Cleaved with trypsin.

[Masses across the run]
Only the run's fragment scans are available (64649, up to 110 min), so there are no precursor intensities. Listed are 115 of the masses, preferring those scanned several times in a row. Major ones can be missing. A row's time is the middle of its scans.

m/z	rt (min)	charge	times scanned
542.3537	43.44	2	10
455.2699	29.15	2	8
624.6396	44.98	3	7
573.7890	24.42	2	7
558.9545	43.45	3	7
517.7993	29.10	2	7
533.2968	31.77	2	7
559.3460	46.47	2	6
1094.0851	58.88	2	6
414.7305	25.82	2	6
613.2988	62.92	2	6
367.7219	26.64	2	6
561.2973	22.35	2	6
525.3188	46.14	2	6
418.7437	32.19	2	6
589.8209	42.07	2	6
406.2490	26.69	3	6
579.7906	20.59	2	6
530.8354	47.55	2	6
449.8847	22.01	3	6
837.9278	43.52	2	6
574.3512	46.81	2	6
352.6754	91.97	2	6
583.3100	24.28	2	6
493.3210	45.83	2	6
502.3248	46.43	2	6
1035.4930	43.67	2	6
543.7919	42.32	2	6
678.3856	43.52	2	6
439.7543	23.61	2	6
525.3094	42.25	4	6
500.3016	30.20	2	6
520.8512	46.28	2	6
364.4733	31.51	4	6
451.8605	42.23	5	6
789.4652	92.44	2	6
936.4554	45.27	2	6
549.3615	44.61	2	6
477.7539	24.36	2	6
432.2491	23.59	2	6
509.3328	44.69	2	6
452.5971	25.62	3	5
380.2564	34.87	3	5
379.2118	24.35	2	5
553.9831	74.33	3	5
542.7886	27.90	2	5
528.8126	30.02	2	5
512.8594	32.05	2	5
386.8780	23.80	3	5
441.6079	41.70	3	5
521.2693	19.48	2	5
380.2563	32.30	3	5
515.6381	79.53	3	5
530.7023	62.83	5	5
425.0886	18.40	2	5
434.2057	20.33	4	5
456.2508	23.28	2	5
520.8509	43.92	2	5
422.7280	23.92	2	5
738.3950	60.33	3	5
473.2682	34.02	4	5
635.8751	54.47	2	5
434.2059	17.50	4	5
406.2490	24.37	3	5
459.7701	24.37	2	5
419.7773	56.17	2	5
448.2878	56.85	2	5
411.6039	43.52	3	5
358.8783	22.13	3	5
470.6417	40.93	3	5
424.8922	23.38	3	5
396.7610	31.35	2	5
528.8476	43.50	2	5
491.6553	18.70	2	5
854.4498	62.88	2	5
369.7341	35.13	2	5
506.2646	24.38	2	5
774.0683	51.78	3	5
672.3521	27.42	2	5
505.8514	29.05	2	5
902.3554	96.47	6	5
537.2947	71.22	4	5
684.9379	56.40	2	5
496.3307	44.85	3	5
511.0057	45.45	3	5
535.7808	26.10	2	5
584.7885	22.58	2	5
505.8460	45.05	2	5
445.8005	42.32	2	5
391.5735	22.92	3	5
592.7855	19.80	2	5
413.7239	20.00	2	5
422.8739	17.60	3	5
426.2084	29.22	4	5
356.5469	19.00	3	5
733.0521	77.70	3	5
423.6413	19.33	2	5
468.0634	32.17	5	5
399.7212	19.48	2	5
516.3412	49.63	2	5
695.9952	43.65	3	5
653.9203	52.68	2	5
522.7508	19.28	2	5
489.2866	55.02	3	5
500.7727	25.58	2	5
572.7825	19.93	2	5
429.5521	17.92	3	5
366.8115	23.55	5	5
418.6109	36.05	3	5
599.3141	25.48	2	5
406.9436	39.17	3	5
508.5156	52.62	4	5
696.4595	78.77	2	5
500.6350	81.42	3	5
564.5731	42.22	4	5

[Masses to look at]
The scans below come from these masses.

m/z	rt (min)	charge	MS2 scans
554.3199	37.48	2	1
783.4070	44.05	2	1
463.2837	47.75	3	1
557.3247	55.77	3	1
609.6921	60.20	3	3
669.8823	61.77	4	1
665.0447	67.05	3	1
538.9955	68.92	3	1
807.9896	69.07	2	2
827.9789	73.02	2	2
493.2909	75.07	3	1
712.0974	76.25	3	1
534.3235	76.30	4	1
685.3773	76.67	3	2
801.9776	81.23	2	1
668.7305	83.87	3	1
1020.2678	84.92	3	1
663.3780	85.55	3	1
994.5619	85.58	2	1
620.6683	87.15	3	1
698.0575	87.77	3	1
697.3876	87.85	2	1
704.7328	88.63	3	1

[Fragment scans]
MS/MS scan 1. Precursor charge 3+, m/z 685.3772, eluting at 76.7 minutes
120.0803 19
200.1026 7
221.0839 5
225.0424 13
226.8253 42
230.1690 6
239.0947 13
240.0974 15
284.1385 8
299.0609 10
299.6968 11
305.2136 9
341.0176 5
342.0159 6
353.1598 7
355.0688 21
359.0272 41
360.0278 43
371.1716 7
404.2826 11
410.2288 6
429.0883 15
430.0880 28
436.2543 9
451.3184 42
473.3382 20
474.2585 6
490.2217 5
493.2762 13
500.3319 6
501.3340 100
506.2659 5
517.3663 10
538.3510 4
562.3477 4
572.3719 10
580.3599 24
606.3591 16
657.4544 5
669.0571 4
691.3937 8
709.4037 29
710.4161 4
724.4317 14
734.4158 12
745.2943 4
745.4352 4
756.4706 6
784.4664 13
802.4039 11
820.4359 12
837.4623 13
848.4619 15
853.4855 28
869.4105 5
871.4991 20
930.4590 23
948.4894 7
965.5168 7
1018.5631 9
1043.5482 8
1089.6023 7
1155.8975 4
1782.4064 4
Interpretation: [+304.2071]-PVPWSFAQQEEK[+304.2071]
How sure: almost certain
Peak assignments:
| m/z | ion |
|---|---|
| 120.0803 | imm F |
| 200.1026 | internal AQ |
| 284.1385 | internal PW |
| 305.2136 | intact tag |
| 353.1598 | internal PWS-H2O |
| 371.1716 | internal PWS |
| 410.2288 | y4-H2O 2+ |
| 451.3184 | y1 |
| 473.3382 | a2 |
| 474.2585 | y5-H2O 2+ |
| 501.3340 | b2 |
| 562.3477 | y2-H2O |
| 580.3599 | y2 |
| 691.3937 | y3-H2O |
| 709.4037 | y3 |
| 756.4706 | a4 |
| 784.4664 | b4 |
| 820.4359 | y4-NH3 |
| 837.4623 | y4 |
| 853.4855 | b5-H2O |
| 871.4991 | b5 |
| 948.4894 | y5-NH3 |
| 965.5168 | y5 |
| 1018.5631 | b6 |
| 1089.6023 | b7 |

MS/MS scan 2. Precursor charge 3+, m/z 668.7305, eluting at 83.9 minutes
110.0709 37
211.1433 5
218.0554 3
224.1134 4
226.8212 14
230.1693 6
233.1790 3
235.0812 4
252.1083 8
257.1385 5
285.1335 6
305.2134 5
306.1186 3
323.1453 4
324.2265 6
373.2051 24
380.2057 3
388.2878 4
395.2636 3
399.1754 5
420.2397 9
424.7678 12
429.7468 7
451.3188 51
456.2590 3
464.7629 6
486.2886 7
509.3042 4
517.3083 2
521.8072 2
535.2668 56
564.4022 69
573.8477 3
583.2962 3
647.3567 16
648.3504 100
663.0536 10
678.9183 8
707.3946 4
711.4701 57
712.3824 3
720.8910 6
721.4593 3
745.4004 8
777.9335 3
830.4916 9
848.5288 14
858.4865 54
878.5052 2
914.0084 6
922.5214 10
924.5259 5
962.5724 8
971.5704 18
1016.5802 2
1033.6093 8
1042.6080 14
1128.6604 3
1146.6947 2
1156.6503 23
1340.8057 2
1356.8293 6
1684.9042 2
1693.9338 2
Interpretation: [+304.2071]-DDIPLLANHFLK[+304.2071]
How sure: almost certain
Peak assignments:
| m/z | ion |
|---|---|
| 110.0709 | imm H |
| 211.1433 | internal IP |
| 224.1134 | internal NH-CO |
| 252.1083 | internal NH |
| 257.1385 | internal HF-CO |
| 285.1335 | internal HF |
| 305.2134 | intact tag |
| 323.1453 | internal ANH |
| 324.2265 | internal IPL |
| 395.2636 | internal PLLA |
| 399.1754 | internal NHF |
| 420.2397 | b1 |
| 424.7678 | y4 2+ |
| 451.3188 | y1 |
| 509.3042 | internal PLLAN |
| 517.3083 | y6 2+ |
| 535.2668 | b2 |
| 564.4022 | y2 |
| 573.8477 | y7 2+ |
| 647.3567 | b9 2+ |
| 648.3504 | b3 |
| 663.0536 | parent-NH3 3+ |
| 678.9183 | y9 2+ |
| 711.4701 | y3 |
| 712.3824 | b10-NH3 2+ |
| 720.8910 | b10 2+ |
| 745.4004 | b4 |
| 830.4916 | a5 |
| 848.5288 | y4 |
| 858.4865 | b5 |
| 962.5724 | y5 |
| 971.5704 | b6 |
| 1016.5802 | y6-NH3 |
| 1033.6093 | y6 |
| 1042.6080 | b7 |
| 1128.6604 | a8 |
| 1146.6947 | y7 |
| 1156.6503 | b8 |
| 1356.8293 | y9 |

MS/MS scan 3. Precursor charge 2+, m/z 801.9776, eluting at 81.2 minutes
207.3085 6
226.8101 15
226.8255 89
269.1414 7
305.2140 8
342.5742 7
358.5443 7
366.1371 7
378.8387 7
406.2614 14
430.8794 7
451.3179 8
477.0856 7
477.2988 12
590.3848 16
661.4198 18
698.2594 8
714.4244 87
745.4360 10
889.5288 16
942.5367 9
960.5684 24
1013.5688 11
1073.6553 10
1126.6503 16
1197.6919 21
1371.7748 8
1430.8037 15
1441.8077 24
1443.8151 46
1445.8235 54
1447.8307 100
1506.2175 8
Interpretation: [+304.2071]-TALAIDAIINQR
How sure: almost certain
Peak assignments:
| m/z | ion |
|---|---|
| 305.2140 | intact tag |
| 406.2614 | b1 |
| 477.2988 | b2 |
| 590.3848 | b3 |
| 661.4198 | b4 |
| 714.4244 | y6 |
| 889.5288 | b6 |
| 942.5367 | y8 |
| 960.5684 | b7 |
| 1013.5688 | y9 |
| 1073.6553 | b8 |
| 1126.6503 | y10 |
| 1197.6919 | y11 |

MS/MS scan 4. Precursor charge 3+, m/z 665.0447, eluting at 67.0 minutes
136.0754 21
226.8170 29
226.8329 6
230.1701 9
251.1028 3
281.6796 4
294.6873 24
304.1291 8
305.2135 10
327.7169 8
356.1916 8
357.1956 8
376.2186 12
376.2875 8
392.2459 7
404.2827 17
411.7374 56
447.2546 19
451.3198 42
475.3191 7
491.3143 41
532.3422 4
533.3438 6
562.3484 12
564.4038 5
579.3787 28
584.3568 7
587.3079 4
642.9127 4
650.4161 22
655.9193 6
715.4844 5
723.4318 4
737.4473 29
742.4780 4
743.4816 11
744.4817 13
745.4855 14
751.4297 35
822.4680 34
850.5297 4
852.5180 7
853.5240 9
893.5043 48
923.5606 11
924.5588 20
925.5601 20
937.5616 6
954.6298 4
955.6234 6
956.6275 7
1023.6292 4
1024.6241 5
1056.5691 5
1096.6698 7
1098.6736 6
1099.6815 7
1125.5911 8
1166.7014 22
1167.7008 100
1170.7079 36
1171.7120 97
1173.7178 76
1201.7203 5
Interpretation: [+304.2071]-SVPYAAYSLSAQK[+304.2071]
How sure: almost certain
Peak assignments:
| m/z | ion |
|---|---|
| 136.0754 | imm Y |
| 281.6796 | y2-NH3 2+ |
| 305.2135 | intact tag |
| 392.2459 | b1 |
| 451.3198 | y1 |
| 491.3143 | b2 |
| 562.3484 | y2-NH3 |
| 579.3787 | y2 |
| 650.4161 | y3 |
| 723.4318 | a4 |
| 737.4473 | y4 |
| 751.4297 | b4 |
| 822.4680 | b5 |
| 850.5297 | y5 |
| 893.5043 | b6 |
| 937.5616 | y6 |
| 1056.5691 | b7 |
| 1125.5911 | b8-H2O |

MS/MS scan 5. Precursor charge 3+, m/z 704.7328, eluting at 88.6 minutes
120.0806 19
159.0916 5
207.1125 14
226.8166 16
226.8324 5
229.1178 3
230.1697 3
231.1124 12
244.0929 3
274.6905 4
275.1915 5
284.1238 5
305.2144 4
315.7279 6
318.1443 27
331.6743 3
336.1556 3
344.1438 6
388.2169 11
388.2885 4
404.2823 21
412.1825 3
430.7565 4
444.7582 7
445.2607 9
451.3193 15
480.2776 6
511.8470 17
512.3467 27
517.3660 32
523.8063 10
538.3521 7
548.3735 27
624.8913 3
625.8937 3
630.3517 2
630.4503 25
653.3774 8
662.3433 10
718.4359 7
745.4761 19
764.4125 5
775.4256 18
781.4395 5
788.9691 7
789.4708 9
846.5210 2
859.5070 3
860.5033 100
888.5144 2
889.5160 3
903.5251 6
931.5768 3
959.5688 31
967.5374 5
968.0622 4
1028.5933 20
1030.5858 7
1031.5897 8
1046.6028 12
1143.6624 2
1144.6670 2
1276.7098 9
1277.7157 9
Interpretation: [+304.2071]-QDNLLAAIWQDSK[+304.2071] picked at isotope +2
How sure: highly likely
Peak assignments:
| m/z | ion |
|---|---|
| 159.0916 | imm W |
| 305.2144 | intact tag |
| 451.3193 | y1 |
| 538.3521 | y2 |
| 653.3774 | y3 |
| 662.3433 | b3 |
| 764.4125 | y4-NH3 |
| 775.4256 | b4 |
| 781.4395 | y4 |
| 888.5144 | b5 |
| 889.5160 | b5 M+1 |
| 1030.5858 | b7 |
| 1031.5897 | b7 M+1 |
| 1143.6624 | b8 |
| 1144.6670 | b8 M+1 |

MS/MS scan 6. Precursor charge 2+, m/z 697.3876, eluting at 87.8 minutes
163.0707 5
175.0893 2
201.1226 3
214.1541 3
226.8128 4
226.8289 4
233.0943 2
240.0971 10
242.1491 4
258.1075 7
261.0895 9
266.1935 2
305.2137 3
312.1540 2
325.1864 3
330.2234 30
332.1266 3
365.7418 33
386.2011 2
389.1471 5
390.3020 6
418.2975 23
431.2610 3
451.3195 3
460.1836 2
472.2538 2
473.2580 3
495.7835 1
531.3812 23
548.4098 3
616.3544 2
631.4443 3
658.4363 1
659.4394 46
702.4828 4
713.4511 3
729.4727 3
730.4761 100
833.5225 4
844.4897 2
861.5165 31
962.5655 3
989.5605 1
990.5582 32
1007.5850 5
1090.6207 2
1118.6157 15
Interpretation: [+304.2071]-ILQAMEQISG
How sure: almost certain
Peak assignments:
| m/z | ion |
|---|---|
| 163.0707 | y2 |
| 201.1226 | internal IS |
| 214.1541 | internal LQ-CO |
| 233.0943 | internal ME-CO |
| 240.0971 | internal EQ-H2O |
| 242.1491 | internal LQ |
| 258.1075 | internal EQ |
| 261.0895 | internal ME |
| 305.2137 | intact tag |
| 332.1266 | internal AME |
| 386.2011 | y4-H2O |
| 389.1471 | internal MEQ |
| 390.3020 | a1 |
| 418.2975 | b1 |
| 460.1836 | internal QAME |
| 531.3812 | b2 |
| 631.4443 | a3 |
| 659.4394 | b3 |
| 702.4828 | a4 |
| 713.4511 | b4-NH3 |
| 730.4761 | b4 |
| 833.5225 | a5 |
| 844.4897 | b5-NH3 |
| 861.5165 | b5 |
| 962.5655 | a6 |
| 990.5582 | b6 |
| 1090.6207 | a7 |
| 1118.6157 | b7 |

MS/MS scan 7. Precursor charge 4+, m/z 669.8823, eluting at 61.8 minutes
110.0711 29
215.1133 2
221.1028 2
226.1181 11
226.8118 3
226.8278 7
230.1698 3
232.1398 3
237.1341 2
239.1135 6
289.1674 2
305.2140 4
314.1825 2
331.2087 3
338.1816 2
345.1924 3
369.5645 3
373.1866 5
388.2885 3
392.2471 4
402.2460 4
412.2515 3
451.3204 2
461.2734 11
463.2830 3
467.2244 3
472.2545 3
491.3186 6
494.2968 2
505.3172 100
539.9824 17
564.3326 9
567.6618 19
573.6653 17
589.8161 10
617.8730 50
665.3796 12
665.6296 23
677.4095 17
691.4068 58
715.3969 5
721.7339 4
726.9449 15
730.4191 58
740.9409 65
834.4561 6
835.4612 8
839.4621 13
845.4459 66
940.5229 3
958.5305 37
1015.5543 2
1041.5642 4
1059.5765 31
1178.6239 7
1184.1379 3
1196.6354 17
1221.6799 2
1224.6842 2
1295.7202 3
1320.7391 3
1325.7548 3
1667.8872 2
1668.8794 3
Interpretation: [+304.2071]-SAGGK[+304.2071]PQFVHTLN[+0.9840]GSALAVGR
How sure: almost certain
Peak assignments:
| m/z | ion |
|---|---|
| 110.0711 | imm H |
| 215.1133 | y2-NH3 |
| 221.1028 | internal HT-H2O |
| 226.1181 | internal PQ |
| 232.1398 | y2 |
| 237.1341 | internal VH |
| 239.1135 | internal HT |
| 305.2140 | intact tag |
| 314.1825 | y3-NH3 |
| 331.2087 | y3 |
| 338.1816 | internal VHT |
| 373.1866 | internal PQF |
| 392.2471 | b1 |
| 402.2460 | y4 |
| 463.2830 | b2 |
| 467.2244 | internal HTLN[+0.9840] |
| 472.2545 | internal PQFV |
| 505.3172 | b5 2+ |
| 539.9824 | b10 3+ |
| 573.6653 | b11 3+ |
| 589.8161 | y12-H2O 2+ |
| 617.8730 | b7 2+ |
| 665.3796 | parent-H2O 4+ |
| 665.6296 | parent-NH3 4+ |
| 691.4068 | b8 2+ |
| 730.4191 | y8 |
| 740.9409 | b9 2+ |
| 845.4459 | y9 |
| 940.5229 | y10-H2O |
| 958.5305 | y10 |
| 1041.5642 | y11-H2O |
| 1059.5765 | y11 |
| 1178.6239 | y12-H2O |
| 1196.6354 | y12 |
| 1667.8872 | y16 |
| 1668.8794 | y16 M+1 |

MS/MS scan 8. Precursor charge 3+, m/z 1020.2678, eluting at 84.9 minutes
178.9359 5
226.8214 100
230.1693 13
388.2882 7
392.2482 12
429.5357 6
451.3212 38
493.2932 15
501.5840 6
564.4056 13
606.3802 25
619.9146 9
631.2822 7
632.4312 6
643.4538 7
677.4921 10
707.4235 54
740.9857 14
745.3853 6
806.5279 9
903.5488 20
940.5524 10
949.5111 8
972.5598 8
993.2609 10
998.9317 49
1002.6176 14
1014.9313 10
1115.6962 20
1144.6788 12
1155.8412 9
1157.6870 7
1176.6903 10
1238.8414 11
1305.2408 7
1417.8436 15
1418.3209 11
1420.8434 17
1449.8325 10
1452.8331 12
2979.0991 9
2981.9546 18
Interpretation: [+304.2071]-STLTPVVISNM[+15.9949]DEIK[+304.2071]ELIK[+304.2071]
How sure: almost certain
Peak assignments:
| m/z | ion |
|---|---|
| 392.2482 | b1 |
| 451.3212 | y1 |
| 493.2932 | b2 |
| 564.4056 | y2 |
| 606.3802 | b3 |
| 619.9146 | y5 2+ |
| 677.4921 | y3 |
| 707.4235 | b4 |
| 740.9857 | y7 2+ |
| 806.5279 | y4 |
| 903.5488 | b6 |
| 940.5524 | y11-CH4SO 2+ |
| 972.5598 | y11 2+ |
| 998.9317 | parent-CH4SO 3+ |
| 1002.6176 | b7 |
| 1115.6962 | b8 |
| 1176.6903 | y15 2+ |
| 1238.8414 | y5 |

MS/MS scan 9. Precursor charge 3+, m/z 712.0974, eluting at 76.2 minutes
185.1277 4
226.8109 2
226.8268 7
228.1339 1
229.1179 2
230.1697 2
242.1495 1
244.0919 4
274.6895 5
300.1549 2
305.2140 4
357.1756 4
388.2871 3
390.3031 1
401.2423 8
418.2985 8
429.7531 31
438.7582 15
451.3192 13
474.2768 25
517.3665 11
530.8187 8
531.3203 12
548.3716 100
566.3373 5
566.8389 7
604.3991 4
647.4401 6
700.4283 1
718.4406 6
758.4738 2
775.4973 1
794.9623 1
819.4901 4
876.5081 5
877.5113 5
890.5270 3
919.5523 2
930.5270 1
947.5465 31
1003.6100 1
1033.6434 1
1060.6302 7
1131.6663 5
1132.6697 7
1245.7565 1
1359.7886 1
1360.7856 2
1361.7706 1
Interpretation: [+304.2071]-IVSNTGALALDQVPK[+304.2071]
How sure: almost certain
Peak assignments:
| m/z | ion |
|---|---|
| 185.1277 | internal AL |
| 228.1339 | internal QV |
| 229.1179 | internal LD |
| 242.1495 | internal GAL |
| 244.0919 | internal DQ |
| 274.6895 | y2 2+ |
| 300.1549 | internal ALD |
| 305.2140 | intact tag |
| 357.1756 | internal LDQ |
| 390.3031 | a1 |
| 418.2985 | b1 |
| 451.3192 | y1 |
| 517.3665 | b2 |
| 548.3716 | y2 |
| 604.3991 | b3 |
| 647.4401 | y3 |
| 700.4283 | b4-H2O |
| 718.4406 | b4 |
| 758.4738 | y4-NH3 |
| 775.4973 | y4 |
| 819.4901 | b5 |
| 876.5081 | b6 |
| 877.5113 | b6 M+1 |
| 890.5270 | y5 |
| 919.5523 | a7 |
| 930.5270 | b7-NH3 |
| 947.5465 | b7 |
| 1003.6100 | y6 |
| 1060.6302 | b8 |
| 1131.6663 | b9 |
| 1359.7886 | b11 |
| 1360.7856 | b11 M+1 |

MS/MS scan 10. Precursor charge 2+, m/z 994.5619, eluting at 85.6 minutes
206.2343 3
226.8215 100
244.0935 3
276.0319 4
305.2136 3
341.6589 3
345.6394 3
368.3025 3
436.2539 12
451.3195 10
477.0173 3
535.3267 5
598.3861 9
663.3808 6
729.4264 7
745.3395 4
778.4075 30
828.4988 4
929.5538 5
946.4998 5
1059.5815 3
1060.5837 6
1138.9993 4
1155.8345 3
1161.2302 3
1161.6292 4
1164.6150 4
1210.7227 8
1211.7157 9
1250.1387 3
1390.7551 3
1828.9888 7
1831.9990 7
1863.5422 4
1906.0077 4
Interpretation: [+304.2071]-MVQDPAITVMFK[+304.2071]
How sure: almost certain
Peak assignments:
| m/z | ion |
|---|---|
| 305.2136 | intact tag |
| 436.2539 | b1 |
| 451.3195 | y1 |
| 535.3267 | b2 |
| 598.3861 | y2 |
| 663.3808 | b3 |
| 729.4264 | y3 |
| 778.4075 | b4 |
| 828.4988 | y4 |
| 929.5538 | y5 |
| 946.4998 | b6 |
| 1059.5815 | b7 |
| 1210.7227 | y8 |
| 1211.7157 | y8 M+1 |
| 1390.7551 | b10 |

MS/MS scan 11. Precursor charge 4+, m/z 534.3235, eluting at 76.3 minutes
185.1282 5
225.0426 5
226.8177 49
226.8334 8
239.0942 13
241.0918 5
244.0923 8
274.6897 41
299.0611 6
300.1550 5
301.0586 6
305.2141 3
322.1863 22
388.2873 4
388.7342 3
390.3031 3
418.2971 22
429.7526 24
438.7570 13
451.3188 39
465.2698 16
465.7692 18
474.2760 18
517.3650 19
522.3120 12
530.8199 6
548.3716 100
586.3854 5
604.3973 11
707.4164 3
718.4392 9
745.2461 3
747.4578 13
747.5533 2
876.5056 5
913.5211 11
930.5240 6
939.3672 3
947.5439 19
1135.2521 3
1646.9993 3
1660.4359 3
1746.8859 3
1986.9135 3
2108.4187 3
The same neutral mass as scan 9, at another charge and at about the same time. Recurring here: that scan's b2, b3, b4, b6, b7, y1, y2 and y2 2+.
Interpretation: [+304.2071]-IVSNTGALALDQVPK[+304.2071]
How sure: almost certain
Peak assignments:
| m/z | ion |
|---|---|
| 185.1282 | internal AL |
| 244.0923 | internal DQ |
| 274.6897 | y2 2+ |
| 300.1550 | internal ALD |
| 305.2141 | intact tag |
| 390.3031 | a1 |
| 418.2971 | b1 |
| 451.3188 | y1 |
| 517.3650 | b2 |
| 548.3716 | y2 |
| 586.3854 | b3-H2O |
| 604.3973 | b3 |
| 718.4392 | b4 |
| 876.5056 | b6 |
| 930.5240 | b7-NH3 |
| 947.5439 | b7 |

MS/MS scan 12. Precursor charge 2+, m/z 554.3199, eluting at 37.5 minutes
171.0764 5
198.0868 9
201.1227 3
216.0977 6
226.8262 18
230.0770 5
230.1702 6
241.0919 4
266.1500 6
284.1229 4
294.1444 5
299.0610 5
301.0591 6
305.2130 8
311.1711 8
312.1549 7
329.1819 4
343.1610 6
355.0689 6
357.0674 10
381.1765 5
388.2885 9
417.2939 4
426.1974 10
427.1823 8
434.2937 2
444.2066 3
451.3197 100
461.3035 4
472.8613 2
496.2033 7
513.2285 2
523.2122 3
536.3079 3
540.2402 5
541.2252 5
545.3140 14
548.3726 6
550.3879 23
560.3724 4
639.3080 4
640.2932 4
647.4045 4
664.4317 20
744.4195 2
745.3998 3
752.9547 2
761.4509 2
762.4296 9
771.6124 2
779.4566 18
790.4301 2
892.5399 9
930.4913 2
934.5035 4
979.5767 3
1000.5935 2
Interpretation: QSLDNVK[+304.2071]
How sure: almost certain
Peak assignments:
| m/z | ion |
|---|---|
| 198.0868 | b2-H2O |
| 201.1227 | internal SL |
| 216.0977 | b2 |
| 230.0770 | internal DN |
| 305.2130 | intact tag |
| 311.1711 | b3-H2O |
| 312.1549 | b3-NH3 |
| 329.1819 | b3 |
| 343.1610 | internal LDN |
| 426.1974 | b4-H2O |
| 427.1823 | b4-NH3 |
| 434.2937 | y1-NH3 |
| 444.2066 | b4 |
| 451.3197 | y1 |
| 540.2402 | b5-H2O |
| 541.2252 | b5-NH3 |
| 545.3140 | parent-H2O 2+ |
| 550.3879 | y2 |
| 639.3080 | b6-H2O |
| 640.2932 | b6-NH3 |
| 647.4045 | y3-NH3 |
| 664.4317 | y3 |
| 761.4509 | y4-H2O |
| 762.4296 | y4-NH3 |
| 779.4566 | y4 |
| 892.5399 | y5 |
| 979.5767 | y6 |

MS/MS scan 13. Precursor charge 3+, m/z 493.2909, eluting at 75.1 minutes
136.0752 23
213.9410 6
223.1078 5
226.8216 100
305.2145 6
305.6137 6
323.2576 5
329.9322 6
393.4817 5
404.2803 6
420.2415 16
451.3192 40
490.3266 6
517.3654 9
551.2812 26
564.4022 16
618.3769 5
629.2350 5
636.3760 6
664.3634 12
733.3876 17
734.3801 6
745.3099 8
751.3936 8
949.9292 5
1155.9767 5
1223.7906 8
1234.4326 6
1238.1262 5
Interpretation: [+304.2071]-DMISYLK[+304.2071]
How sure: almost certain
Peak assignments:
| m/z | ion |
|---|---|
| 136.0752 | imm Y |
| 305.2145 | intact tag |
| 420.2415 | b1 |
| 451.3192 | y1 |
| 551.2812 | b2 |
| 564.4022 | y2 |
| 636.3760 | a3 |
| 664.3634 | b3 |
| 733.3876 | b4-H2O |
| 751.3936 | b4 |

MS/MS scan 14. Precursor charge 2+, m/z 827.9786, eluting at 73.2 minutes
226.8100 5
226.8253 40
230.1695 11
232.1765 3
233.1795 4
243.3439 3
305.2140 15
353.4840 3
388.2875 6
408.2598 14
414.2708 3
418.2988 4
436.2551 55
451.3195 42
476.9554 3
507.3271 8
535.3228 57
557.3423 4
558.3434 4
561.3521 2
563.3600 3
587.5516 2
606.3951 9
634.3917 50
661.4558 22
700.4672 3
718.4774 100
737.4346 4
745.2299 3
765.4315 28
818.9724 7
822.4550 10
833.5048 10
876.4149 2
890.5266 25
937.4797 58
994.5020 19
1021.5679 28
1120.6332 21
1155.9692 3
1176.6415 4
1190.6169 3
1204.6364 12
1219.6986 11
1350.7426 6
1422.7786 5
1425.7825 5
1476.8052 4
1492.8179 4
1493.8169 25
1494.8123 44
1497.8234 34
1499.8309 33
Interpretation: [+304.2071]-MVVMGN[+0.9840]GPLK[+304.2071]
How sure: almost certain
Peak assignments:
| m/z | ion |
|---|---|
| 305.2140 | intact tag |
| 408.2598 | a1 |
| 436.2551 | b1 |
| 451.3195 | y1 |
| 507.3271 | a2 |
| 535.3228 | b2 |
| 606.3951 | a3 |
| 634.3917 | b3 |
| 661.4558 | y3 |
| 700.4672 | y4-H2O |
| 718.4774 | y4 |
| 737.4346 | a4 |
| 765.4315 | b4 |
| 818.9724 | parent-H2O 2+ |
| 822.4550 | b5 |
| 833.5048 | y5 |
| 890.5266 | y6 |
| 937.4797 | b6 |
| 994.5020 | b7 |
| 1021.5679 | y7 |
| 1120.6332 | y8 |
| 1176.6415 | a9 |
| 1204.6364 | b9 |
| 1219.6986 | y9 |

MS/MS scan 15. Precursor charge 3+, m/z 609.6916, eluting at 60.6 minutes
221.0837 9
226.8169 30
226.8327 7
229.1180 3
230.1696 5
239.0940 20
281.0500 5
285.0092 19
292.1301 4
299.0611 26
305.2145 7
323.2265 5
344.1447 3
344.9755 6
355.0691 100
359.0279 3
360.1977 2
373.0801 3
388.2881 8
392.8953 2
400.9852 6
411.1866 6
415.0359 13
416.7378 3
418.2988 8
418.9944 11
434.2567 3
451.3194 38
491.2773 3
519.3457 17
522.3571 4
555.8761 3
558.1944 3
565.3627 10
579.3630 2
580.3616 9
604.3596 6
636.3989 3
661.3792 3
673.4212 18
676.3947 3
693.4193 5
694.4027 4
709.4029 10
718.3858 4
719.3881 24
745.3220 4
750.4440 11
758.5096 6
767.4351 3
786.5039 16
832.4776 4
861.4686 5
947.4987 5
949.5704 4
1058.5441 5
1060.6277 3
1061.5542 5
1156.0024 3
Interpretation: [+304.2071]-LTPGIYQGGNAK[+304.2071]
How sure: almost certain
Peak assignments:
| m/z | ion |
|---|---|
| 305.2145 | intact tag |
| 418.2988 | b1 |
| 451.3194 | y1 |
| 519.3457 | b2 |
| 522.3571 | y2 |
| 636.3989 | y3 |
| 673.4212 | b4 |
| 676.3947 | y4-NH3 |
| 693.4193 | y4 |
| 750.4440 | y5 |
| 758.5096 | a5 |
| 786.5039 | b5 |
| 861.4686 | y6-NH3 |
| 949.5704 | b6 |
Another precursor seems to contribute: [+304.2071]-EGLDLDTAEEK[+304.2071] (3+), giving b2 491.2773, y2 580.3616, b3 604.3596, y3 709.4029, b4 719.3881, b5 832.4776, b6 947.4987

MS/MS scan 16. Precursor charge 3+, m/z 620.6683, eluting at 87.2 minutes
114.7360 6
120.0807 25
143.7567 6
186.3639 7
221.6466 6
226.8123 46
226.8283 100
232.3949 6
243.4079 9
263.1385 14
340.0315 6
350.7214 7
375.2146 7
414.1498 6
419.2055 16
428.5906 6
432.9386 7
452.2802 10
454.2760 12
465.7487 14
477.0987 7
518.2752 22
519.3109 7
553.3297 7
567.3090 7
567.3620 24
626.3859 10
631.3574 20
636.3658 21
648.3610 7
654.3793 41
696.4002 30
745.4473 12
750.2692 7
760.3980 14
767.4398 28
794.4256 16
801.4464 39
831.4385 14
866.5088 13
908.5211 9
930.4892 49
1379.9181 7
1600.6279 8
Interpretation: [+304.2071]-FTTFEVAELVM[+15.9949]PR
How sure: almost certain
Peak assignments:
| m/z | ion |
|---|---|
| 120.0807 | imm F |
| 419.2055 | y3 |
| 452.2802 | b1 |
| 454.2760 | y4-CH4SO |
| 518.2752 | y4 |
| 553.3297 | b2 |
| 567.3620 | y5-CH4SO |
| 626.3859 | a3 |
| 631.3574 | y5 |
| 636.3658 | b3-H2O |
| 654.3793 | b3 |
| 696.4002 | y6-CH4SO |
| 760.3980 | y6 |
| 767.4398 | y7-CH4SO |
| 801.4464 | b4 |
| 831.4385 | y7 |
| 866.5088 | y8-CH4SO |
| 930.4892 | b5 |

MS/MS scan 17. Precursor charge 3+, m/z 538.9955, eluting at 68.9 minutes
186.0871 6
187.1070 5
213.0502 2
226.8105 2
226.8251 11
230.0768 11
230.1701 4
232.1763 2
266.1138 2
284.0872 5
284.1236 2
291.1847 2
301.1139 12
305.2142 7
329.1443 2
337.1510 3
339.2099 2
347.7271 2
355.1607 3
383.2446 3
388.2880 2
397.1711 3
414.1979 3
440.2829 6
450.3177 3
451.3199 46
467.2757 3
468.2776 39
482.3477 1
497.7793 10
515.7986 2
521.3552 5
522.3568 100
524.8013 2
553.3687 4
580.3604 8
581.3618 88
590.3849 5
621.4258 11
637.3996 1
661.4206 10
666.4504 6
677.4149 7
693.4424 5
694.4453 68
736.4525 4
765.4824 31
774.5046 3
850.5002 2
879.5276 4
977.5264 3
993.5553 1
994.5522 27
Interpretation: [+304.2071]-YLLANDVAK[+304.2071]
How sure: almost certain
Peak assignments:
| m/z | ion |
|---|---|
| 186.0871 | internal AN |
| 230.0768 | internal ND |
| 301.1139 | internal AND |
| 305.2142 | intact tag |
| 329.1443 | internal NDV |
| 414.1979 | internal LAND |
| 440.2829 | a1 |
| 451.3199 | y1 |
| 468.2776 | b1 |
| 522.3568 | y2 |
| 553.3687 | a2 |
| 581.3618 | b2 |
| 621.4258 | y3 |
| 666.4504 | a3 |
| 694.4453 | b3 |
| 736.4525 | y4 |
| 765.4824 | b4 |
| 850.5002 | y5 |
| 879.5276 | b5 |
| 977.5264 | b6-NH3 |
| 994.5522 | b6 |

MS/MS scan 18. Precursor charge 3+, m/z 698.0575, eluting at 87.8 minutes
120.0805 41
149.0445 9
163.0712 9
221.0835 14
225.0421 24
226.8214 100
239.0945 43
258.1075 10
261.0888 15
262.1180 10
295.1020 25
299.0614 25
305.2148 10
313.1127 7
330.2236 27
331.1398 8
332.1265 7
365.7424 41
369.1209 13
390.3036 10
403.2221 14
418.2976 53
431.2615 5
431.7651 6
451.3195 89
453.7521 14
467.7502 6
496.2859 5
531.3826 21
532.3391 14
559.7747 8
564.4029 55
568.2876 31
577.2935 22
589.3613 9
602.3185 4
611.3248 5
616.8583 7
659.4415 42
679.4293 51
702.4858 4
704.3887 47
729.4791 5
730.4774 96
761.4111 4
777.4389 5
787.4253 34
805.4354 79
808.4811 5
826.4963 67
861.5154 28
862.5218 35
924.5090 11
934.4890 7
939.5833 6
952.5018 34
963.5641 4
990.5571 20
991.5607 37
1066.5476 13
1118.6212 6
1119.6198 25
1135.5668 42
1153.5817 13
Interpretation: [+304.2071]-INGDTFNSIFDIK[+304.2071]
How sure: almost certain
Peak assignments:
| m/z | ion |
|---|---|
| 120.0805 | imm F |
| 262.1180 | internal FN |
| 305.2148 | intact tag |
| 390.3036 | a1 |
| 418.2976 | b1 |
| 451.3195 | y1 |
| 532.3391 | b2 |
| 564.4029 | y2 |
| 589.3613 | b3 |
| 679.4293 | y3 |
| 704.3887 | b4 |
| 777.4389 | a5 |
| 787.4253 | b5-H2O |
| 805.4354 | b5 |
| 808.4811 | y4-H2O |
| 826.4963 | y4 |
| 924.5090 | a6 |
| 934.4890 | b6-H2O |
| 939.5833 | y5 |
| 952.5018 | b6 |
| 1066.5476 | b7 |
| 1135.5668 | b8-H2O |
| 1153.5817 | b8 |
Another precursor seems to contribute: [+304.2071]-ILQAMEQISG (2+), giving y2 163.0712, b2 531.3826, b3 659.4415, b4 730.4774, b5 861.5154, b6 990.5571, b7 1118.6212

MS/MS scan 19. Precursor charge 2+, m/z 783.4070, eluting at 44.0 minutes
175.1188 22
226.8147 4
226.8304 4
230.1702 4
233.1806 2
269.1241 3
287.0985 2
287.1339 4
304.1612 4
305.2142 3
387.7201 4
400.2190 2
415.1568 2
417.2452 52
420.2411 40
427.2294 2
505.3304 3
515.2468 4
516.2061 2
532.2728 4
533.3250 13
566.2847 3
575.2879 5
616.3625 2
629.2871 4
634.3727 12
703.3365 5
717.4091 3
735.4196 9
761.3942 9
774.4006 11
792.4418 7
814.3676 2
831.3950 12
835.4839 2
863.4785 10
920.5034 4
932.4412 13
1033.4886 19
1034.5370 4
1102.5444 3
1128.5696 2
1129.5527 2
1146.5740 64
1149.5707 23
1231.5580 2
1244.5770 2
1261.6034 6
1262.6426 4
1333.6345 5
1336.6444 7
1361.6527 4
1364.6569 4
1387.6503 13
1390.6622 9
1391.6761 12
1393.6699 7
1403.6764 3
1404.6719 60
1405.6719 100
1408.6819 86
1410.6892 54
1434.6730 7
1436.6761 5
Interpretation: [+304.2071]-DITTGAGNDIER
How sure: almost certain
Peak assignments:
| m/z | ion |
|---|---|
| 175.1188 | y1 |
| 287.0985 | internal GND |
| 287.1339 | y2-NH3 |
| 304.1612 | y2 |
| 305.2142 | intact tag |
| 400.2190 | y3-NH3 |
| 417.2452 | y3 |
| 420.2411 | b1 |
| 505.3304 | a2 |
| 515.2468 | y4-NH3 |
| 532.2728 | y4 |
| 533.3250 | b2 |
| 616.3625 | b3-H2O |
| 629.2871 | y5-NH3 |
| 634.3727 | b3 |
| 703.3365 | y6 |
| 717.4091 | b4-H2O |
| 735.4196 | b4 |
| 774.4006 | parent-H2O 2+ |
| 792.4418 | b5 |
| 814.3676 | y8-NH3 |
| 831.3950 | y8 |
| 835.4839 | a6 |
| 863.4785 | b6 |
| 920.5034 | b7 |
| 932.4412 | y9 |
| 1033.4886 | y10 |
| 1034.5370 | b8 |
| 1128.5696 | y11-H2O |
| 1129.5527 | y11-NH3 |
| 1146.5740 | y11 |
| 1149.5707 | b9 |
| 1262.6426 | b10 |

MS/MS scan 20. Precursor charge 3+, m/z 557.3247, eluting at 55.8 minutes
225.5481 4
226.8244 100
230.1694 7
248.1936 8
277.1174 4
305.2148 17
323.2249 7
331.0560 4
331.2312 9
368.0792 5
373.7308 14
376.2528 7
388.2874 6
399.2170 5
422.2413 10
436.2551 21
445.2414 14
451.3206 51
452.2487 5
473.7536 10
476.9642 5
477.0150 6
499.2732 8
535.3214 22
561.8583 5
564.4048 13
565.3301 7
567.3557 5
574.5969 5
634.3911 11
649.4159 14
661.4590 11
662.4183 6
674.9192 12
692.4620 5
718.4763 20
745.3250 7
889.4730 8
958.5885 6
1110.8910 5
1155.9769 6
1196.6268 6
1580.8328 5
Relative to scan 14, this peptide measures about 15.01 Da heavier. The peaks in common include that scan's b1, b2, b3, y1, y3 and y4.
Interpretation: [+304.2071]-MVVM[+15.9949]GNGPLK[+304.2071]
How sure: almost certain
Peak assignments:
| m/z | ion |
|---|---|
| 305.2148 | intact tag |
| 331.2312 | y3 2+ |
| 436.2551 | b1 |
| 451.3206 | y1 |
| 535.3214 | b2 |
| 564.4048 | y2 |
| 634.3911 | b3 |
| 661.4590 | y3 |
| 718.4763 | y4 |

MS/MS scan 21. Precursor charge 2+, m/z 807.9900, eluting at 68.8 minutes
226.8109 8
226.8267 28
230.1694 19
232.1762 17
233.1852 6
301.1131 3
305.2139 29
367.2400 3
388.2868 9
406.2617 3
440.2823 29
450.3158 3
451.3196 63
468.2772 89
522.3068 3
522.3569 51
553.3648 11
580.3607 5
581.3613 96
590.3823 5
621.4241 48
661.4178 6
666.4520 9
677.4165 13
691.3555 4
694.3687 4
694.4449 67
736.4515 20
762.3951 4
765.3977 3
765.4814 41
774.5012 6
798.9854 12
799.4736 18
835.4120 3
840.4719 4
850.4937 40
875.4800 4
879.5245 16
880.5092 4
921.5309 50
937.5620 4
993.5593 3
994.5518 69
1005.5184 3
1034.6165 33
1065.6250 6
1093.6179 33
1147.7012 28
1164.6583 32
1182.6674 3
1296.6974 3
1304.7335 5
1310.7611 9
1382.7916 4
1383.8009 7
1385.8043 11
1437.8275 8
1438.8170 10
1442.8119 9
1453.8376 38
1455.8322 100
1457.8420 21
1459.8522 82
The same neutral mass as scan 17, at another charge and at about the same time. Shared peaks include that scan's b4, b5, b6, y1, y2, y3, y4 and y5.
Interpretation: [+304.2071]-YLLANDVAK[+304.2071]
How sure: almost certain
Peak assignments:
| m/z | ion |
|---|---|
| 301.1131 | internal AND |
| 305.2139 | intact tag |
| 440.2823 | a1 |
| 451.3196 | y1 |
| 468.2772 | b1 |
| 522.3569 | y2 |
| 553.3648 | a2 |
| 581.3613 | b2 |
| 621.4241 | y3 |
| 666.4520 | a3 |
| 694.4449 | b3 |
| 736.4515 | y4 |
| 765.4814 | b4 |
| 798.9854 | parent-H2O 2+ |
| 799.4736 | parent-NH3 2+ |
| 850.4937 | y5 |
| 879.5245 | b5 |
| 921.5309 | y6 |
| 994.5518 | b6 |
| 1034.6165 | y7 |
| 1065.6250 | a7 |
| 1093.6179 | b7 |
| 1147.7012 | y8 |
| 1164.6583 | b8 |

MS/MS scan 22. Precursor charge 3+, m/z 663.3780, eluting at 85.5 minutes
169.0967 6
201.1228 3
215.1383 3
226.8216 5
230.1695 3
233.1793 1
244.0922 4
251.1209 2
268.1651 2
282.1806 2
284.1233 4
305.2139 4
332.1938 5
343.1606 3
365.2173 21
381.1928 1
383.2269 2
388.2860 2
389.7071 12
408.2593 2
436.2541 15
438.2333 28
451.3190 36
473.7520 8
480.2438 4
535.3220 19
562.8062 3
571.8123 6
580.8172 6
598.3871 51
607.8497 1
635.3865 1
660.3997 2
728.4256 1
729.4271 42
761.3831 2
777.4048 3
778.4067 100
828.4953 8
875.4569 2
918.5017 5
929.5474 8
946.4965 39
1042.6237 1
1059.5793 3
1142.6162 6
Same neutral mass as scan 10, in a different charge state and at about the same time. Recurring here: that scan's b4, b6, b7, y1, y2, y3, y4 and y5.
Interpretation: [+304.2071]-MVQDPAITVMFK[+304.2071]
How sure: almost certain
Peak assignments:
| m/z | ion |
|---|---|
| 169.0967 | internal PA |
| 201.1228 | internal TV |
| 215.1383 | internal IT |
| 244.0922 | internal QD |
| 282.1806 | internal PAI |
| 284.1233 | internal DPA |
| 305.2139 | intact tag |
| 343.1606 | internal VQD |
| 365.2173 | y3 2+ |
| 383.2269 | internal PAIT |
| 408.2593 | a1 |
| 436.2541 | b1 |
| 451.3190 | y1 |
| 535.3220 | b2 |
| 598.3871 | y2 |
| 635.3865 | a3 |
| 729.4271 | y3 |
| 761.3831 | b4-NH3 |
| 778.4067 | b4 |
| 828.4953 | y4 |
| 875.4569 | b5 |
| 918.5017 | a6 |
| 929.5474 | y5 |
| 946.4965 | b6 |
| 1042.6237 | y6 |
| 1059.5793 | b7 |
| 1142.6162 | b8-H2O |

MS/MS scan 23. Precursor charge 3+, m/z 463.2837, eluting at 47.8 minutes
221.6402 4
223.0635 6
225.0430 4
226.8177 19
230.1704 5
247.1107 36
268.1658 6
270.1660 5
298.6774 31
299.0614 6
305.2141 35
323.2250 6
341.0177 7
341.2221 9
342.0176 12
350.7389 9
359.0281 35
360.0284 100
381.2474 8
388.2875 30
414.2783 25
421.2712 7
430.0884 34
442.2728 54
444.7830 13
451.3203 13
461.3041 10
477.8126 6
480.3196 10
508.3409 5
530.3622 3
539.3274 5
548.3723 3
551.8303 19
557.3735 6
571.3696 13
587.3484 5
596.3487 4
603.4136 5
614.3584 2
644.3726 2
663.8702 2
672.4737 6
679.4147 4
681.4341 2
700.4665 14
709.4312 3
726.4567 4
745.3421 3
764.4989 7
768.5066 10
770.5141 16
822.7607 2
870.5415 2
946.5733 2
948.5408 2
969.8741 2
Interpretation: [+304.2071]-HPGLK[+304.2071]PM
How sure: highly likely
Peak assignments:
| m/z | ion |
|---|---|
| 221.6402 | b1 2+ |
| 247.1107 | y2 |
| 268.1658 | internal PGL |
| 270.1660 | b2 2+ |
| 298.6774 | b3 2+ |
| 305.2141 | intact tag |
| 414.2783 | a1 |
| 442.2728 | b1 |
| 539.3274 | b2 |
| 571.3696 | b5 2+ |
| 596.3487 | b3 |
| 603.4136 | internal GLK[+304.2071] |
| 679.4147 | y3 |
| 681.4341 | a4 |
| 700.4665 | internal PGLK[+304.2071] |
| 709.4312 | b4 |
| 946.5733 | y6 |

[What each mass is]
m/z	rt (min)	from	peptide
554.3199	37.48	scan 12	QSLDNVK[+304.2071]
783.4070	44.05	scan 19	[+304.2071]-DITTGAGNDIER
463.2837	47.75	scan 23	[+304.2071]-HPGLK[+304.2071]PM
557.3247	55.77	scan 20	[+304.2071]-MVVM[+15.9949]GNGPLK[+304.2071]
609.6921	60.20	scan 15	[+304.2071]-LTPGIYQGGNAK[+304.2071]
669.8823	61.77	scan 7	[+304.2071]-SAGGK[+304.2071]PQFVHTLN[+0.9840]GSALAVGR
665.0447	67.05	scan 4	[+304.2071]-SVPYAAYSLSAQK[+304.2071]
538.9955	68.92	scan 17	[+304.2071]-YLLANDVAK[+304.2071]
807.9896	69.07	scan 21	[+304.2071]-YLLANDVAK[+304.2071]
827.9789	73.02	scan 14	[+304.2071]-MVVMGN[+0.9840]GPLK[+304.2071]
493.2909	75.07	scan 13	[+304.2071]-DMISYLK[+304.2071]
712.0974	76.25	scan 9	[+304.2071]-IVSNTGALALDQVPK[+304.2071]
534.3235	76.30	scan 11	[+304.2071]-IVSNTGALALDQVPK[+304.2071]
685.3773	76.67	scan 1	[+304.2071]-PVPWSFAQQEEK[+304.2071]
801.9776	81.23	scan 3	[+304.2071]-TALAIDAIINQR
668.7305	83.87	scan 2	[+304.2071]-DDIPLLANHFLK[+304.2071]
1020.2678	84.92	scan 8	[+304.2071]-STLTPVVISNM[+15.9949]DEIK[+304.2071]ELIK[+304.2071]
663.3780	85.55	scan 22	[+304.2071]-MVQDPAITVMFK[+304.2071]
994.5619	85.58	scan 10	[+304.2071]-MVQDPAITVMFK[+304.2071]
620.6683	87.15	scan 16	[+304.2071]-FTTFEVAELVM[+15.9949]PR
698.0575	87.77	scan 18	[+304.2071]-INGDTFNSIFDIK[+304.2071]
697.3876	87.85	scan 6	[+304.2071]-ILQAMEQISG
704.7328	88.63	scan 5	[+304.2071]-QDNLLAAIWQDSK[+304.2071] picked at isotope +2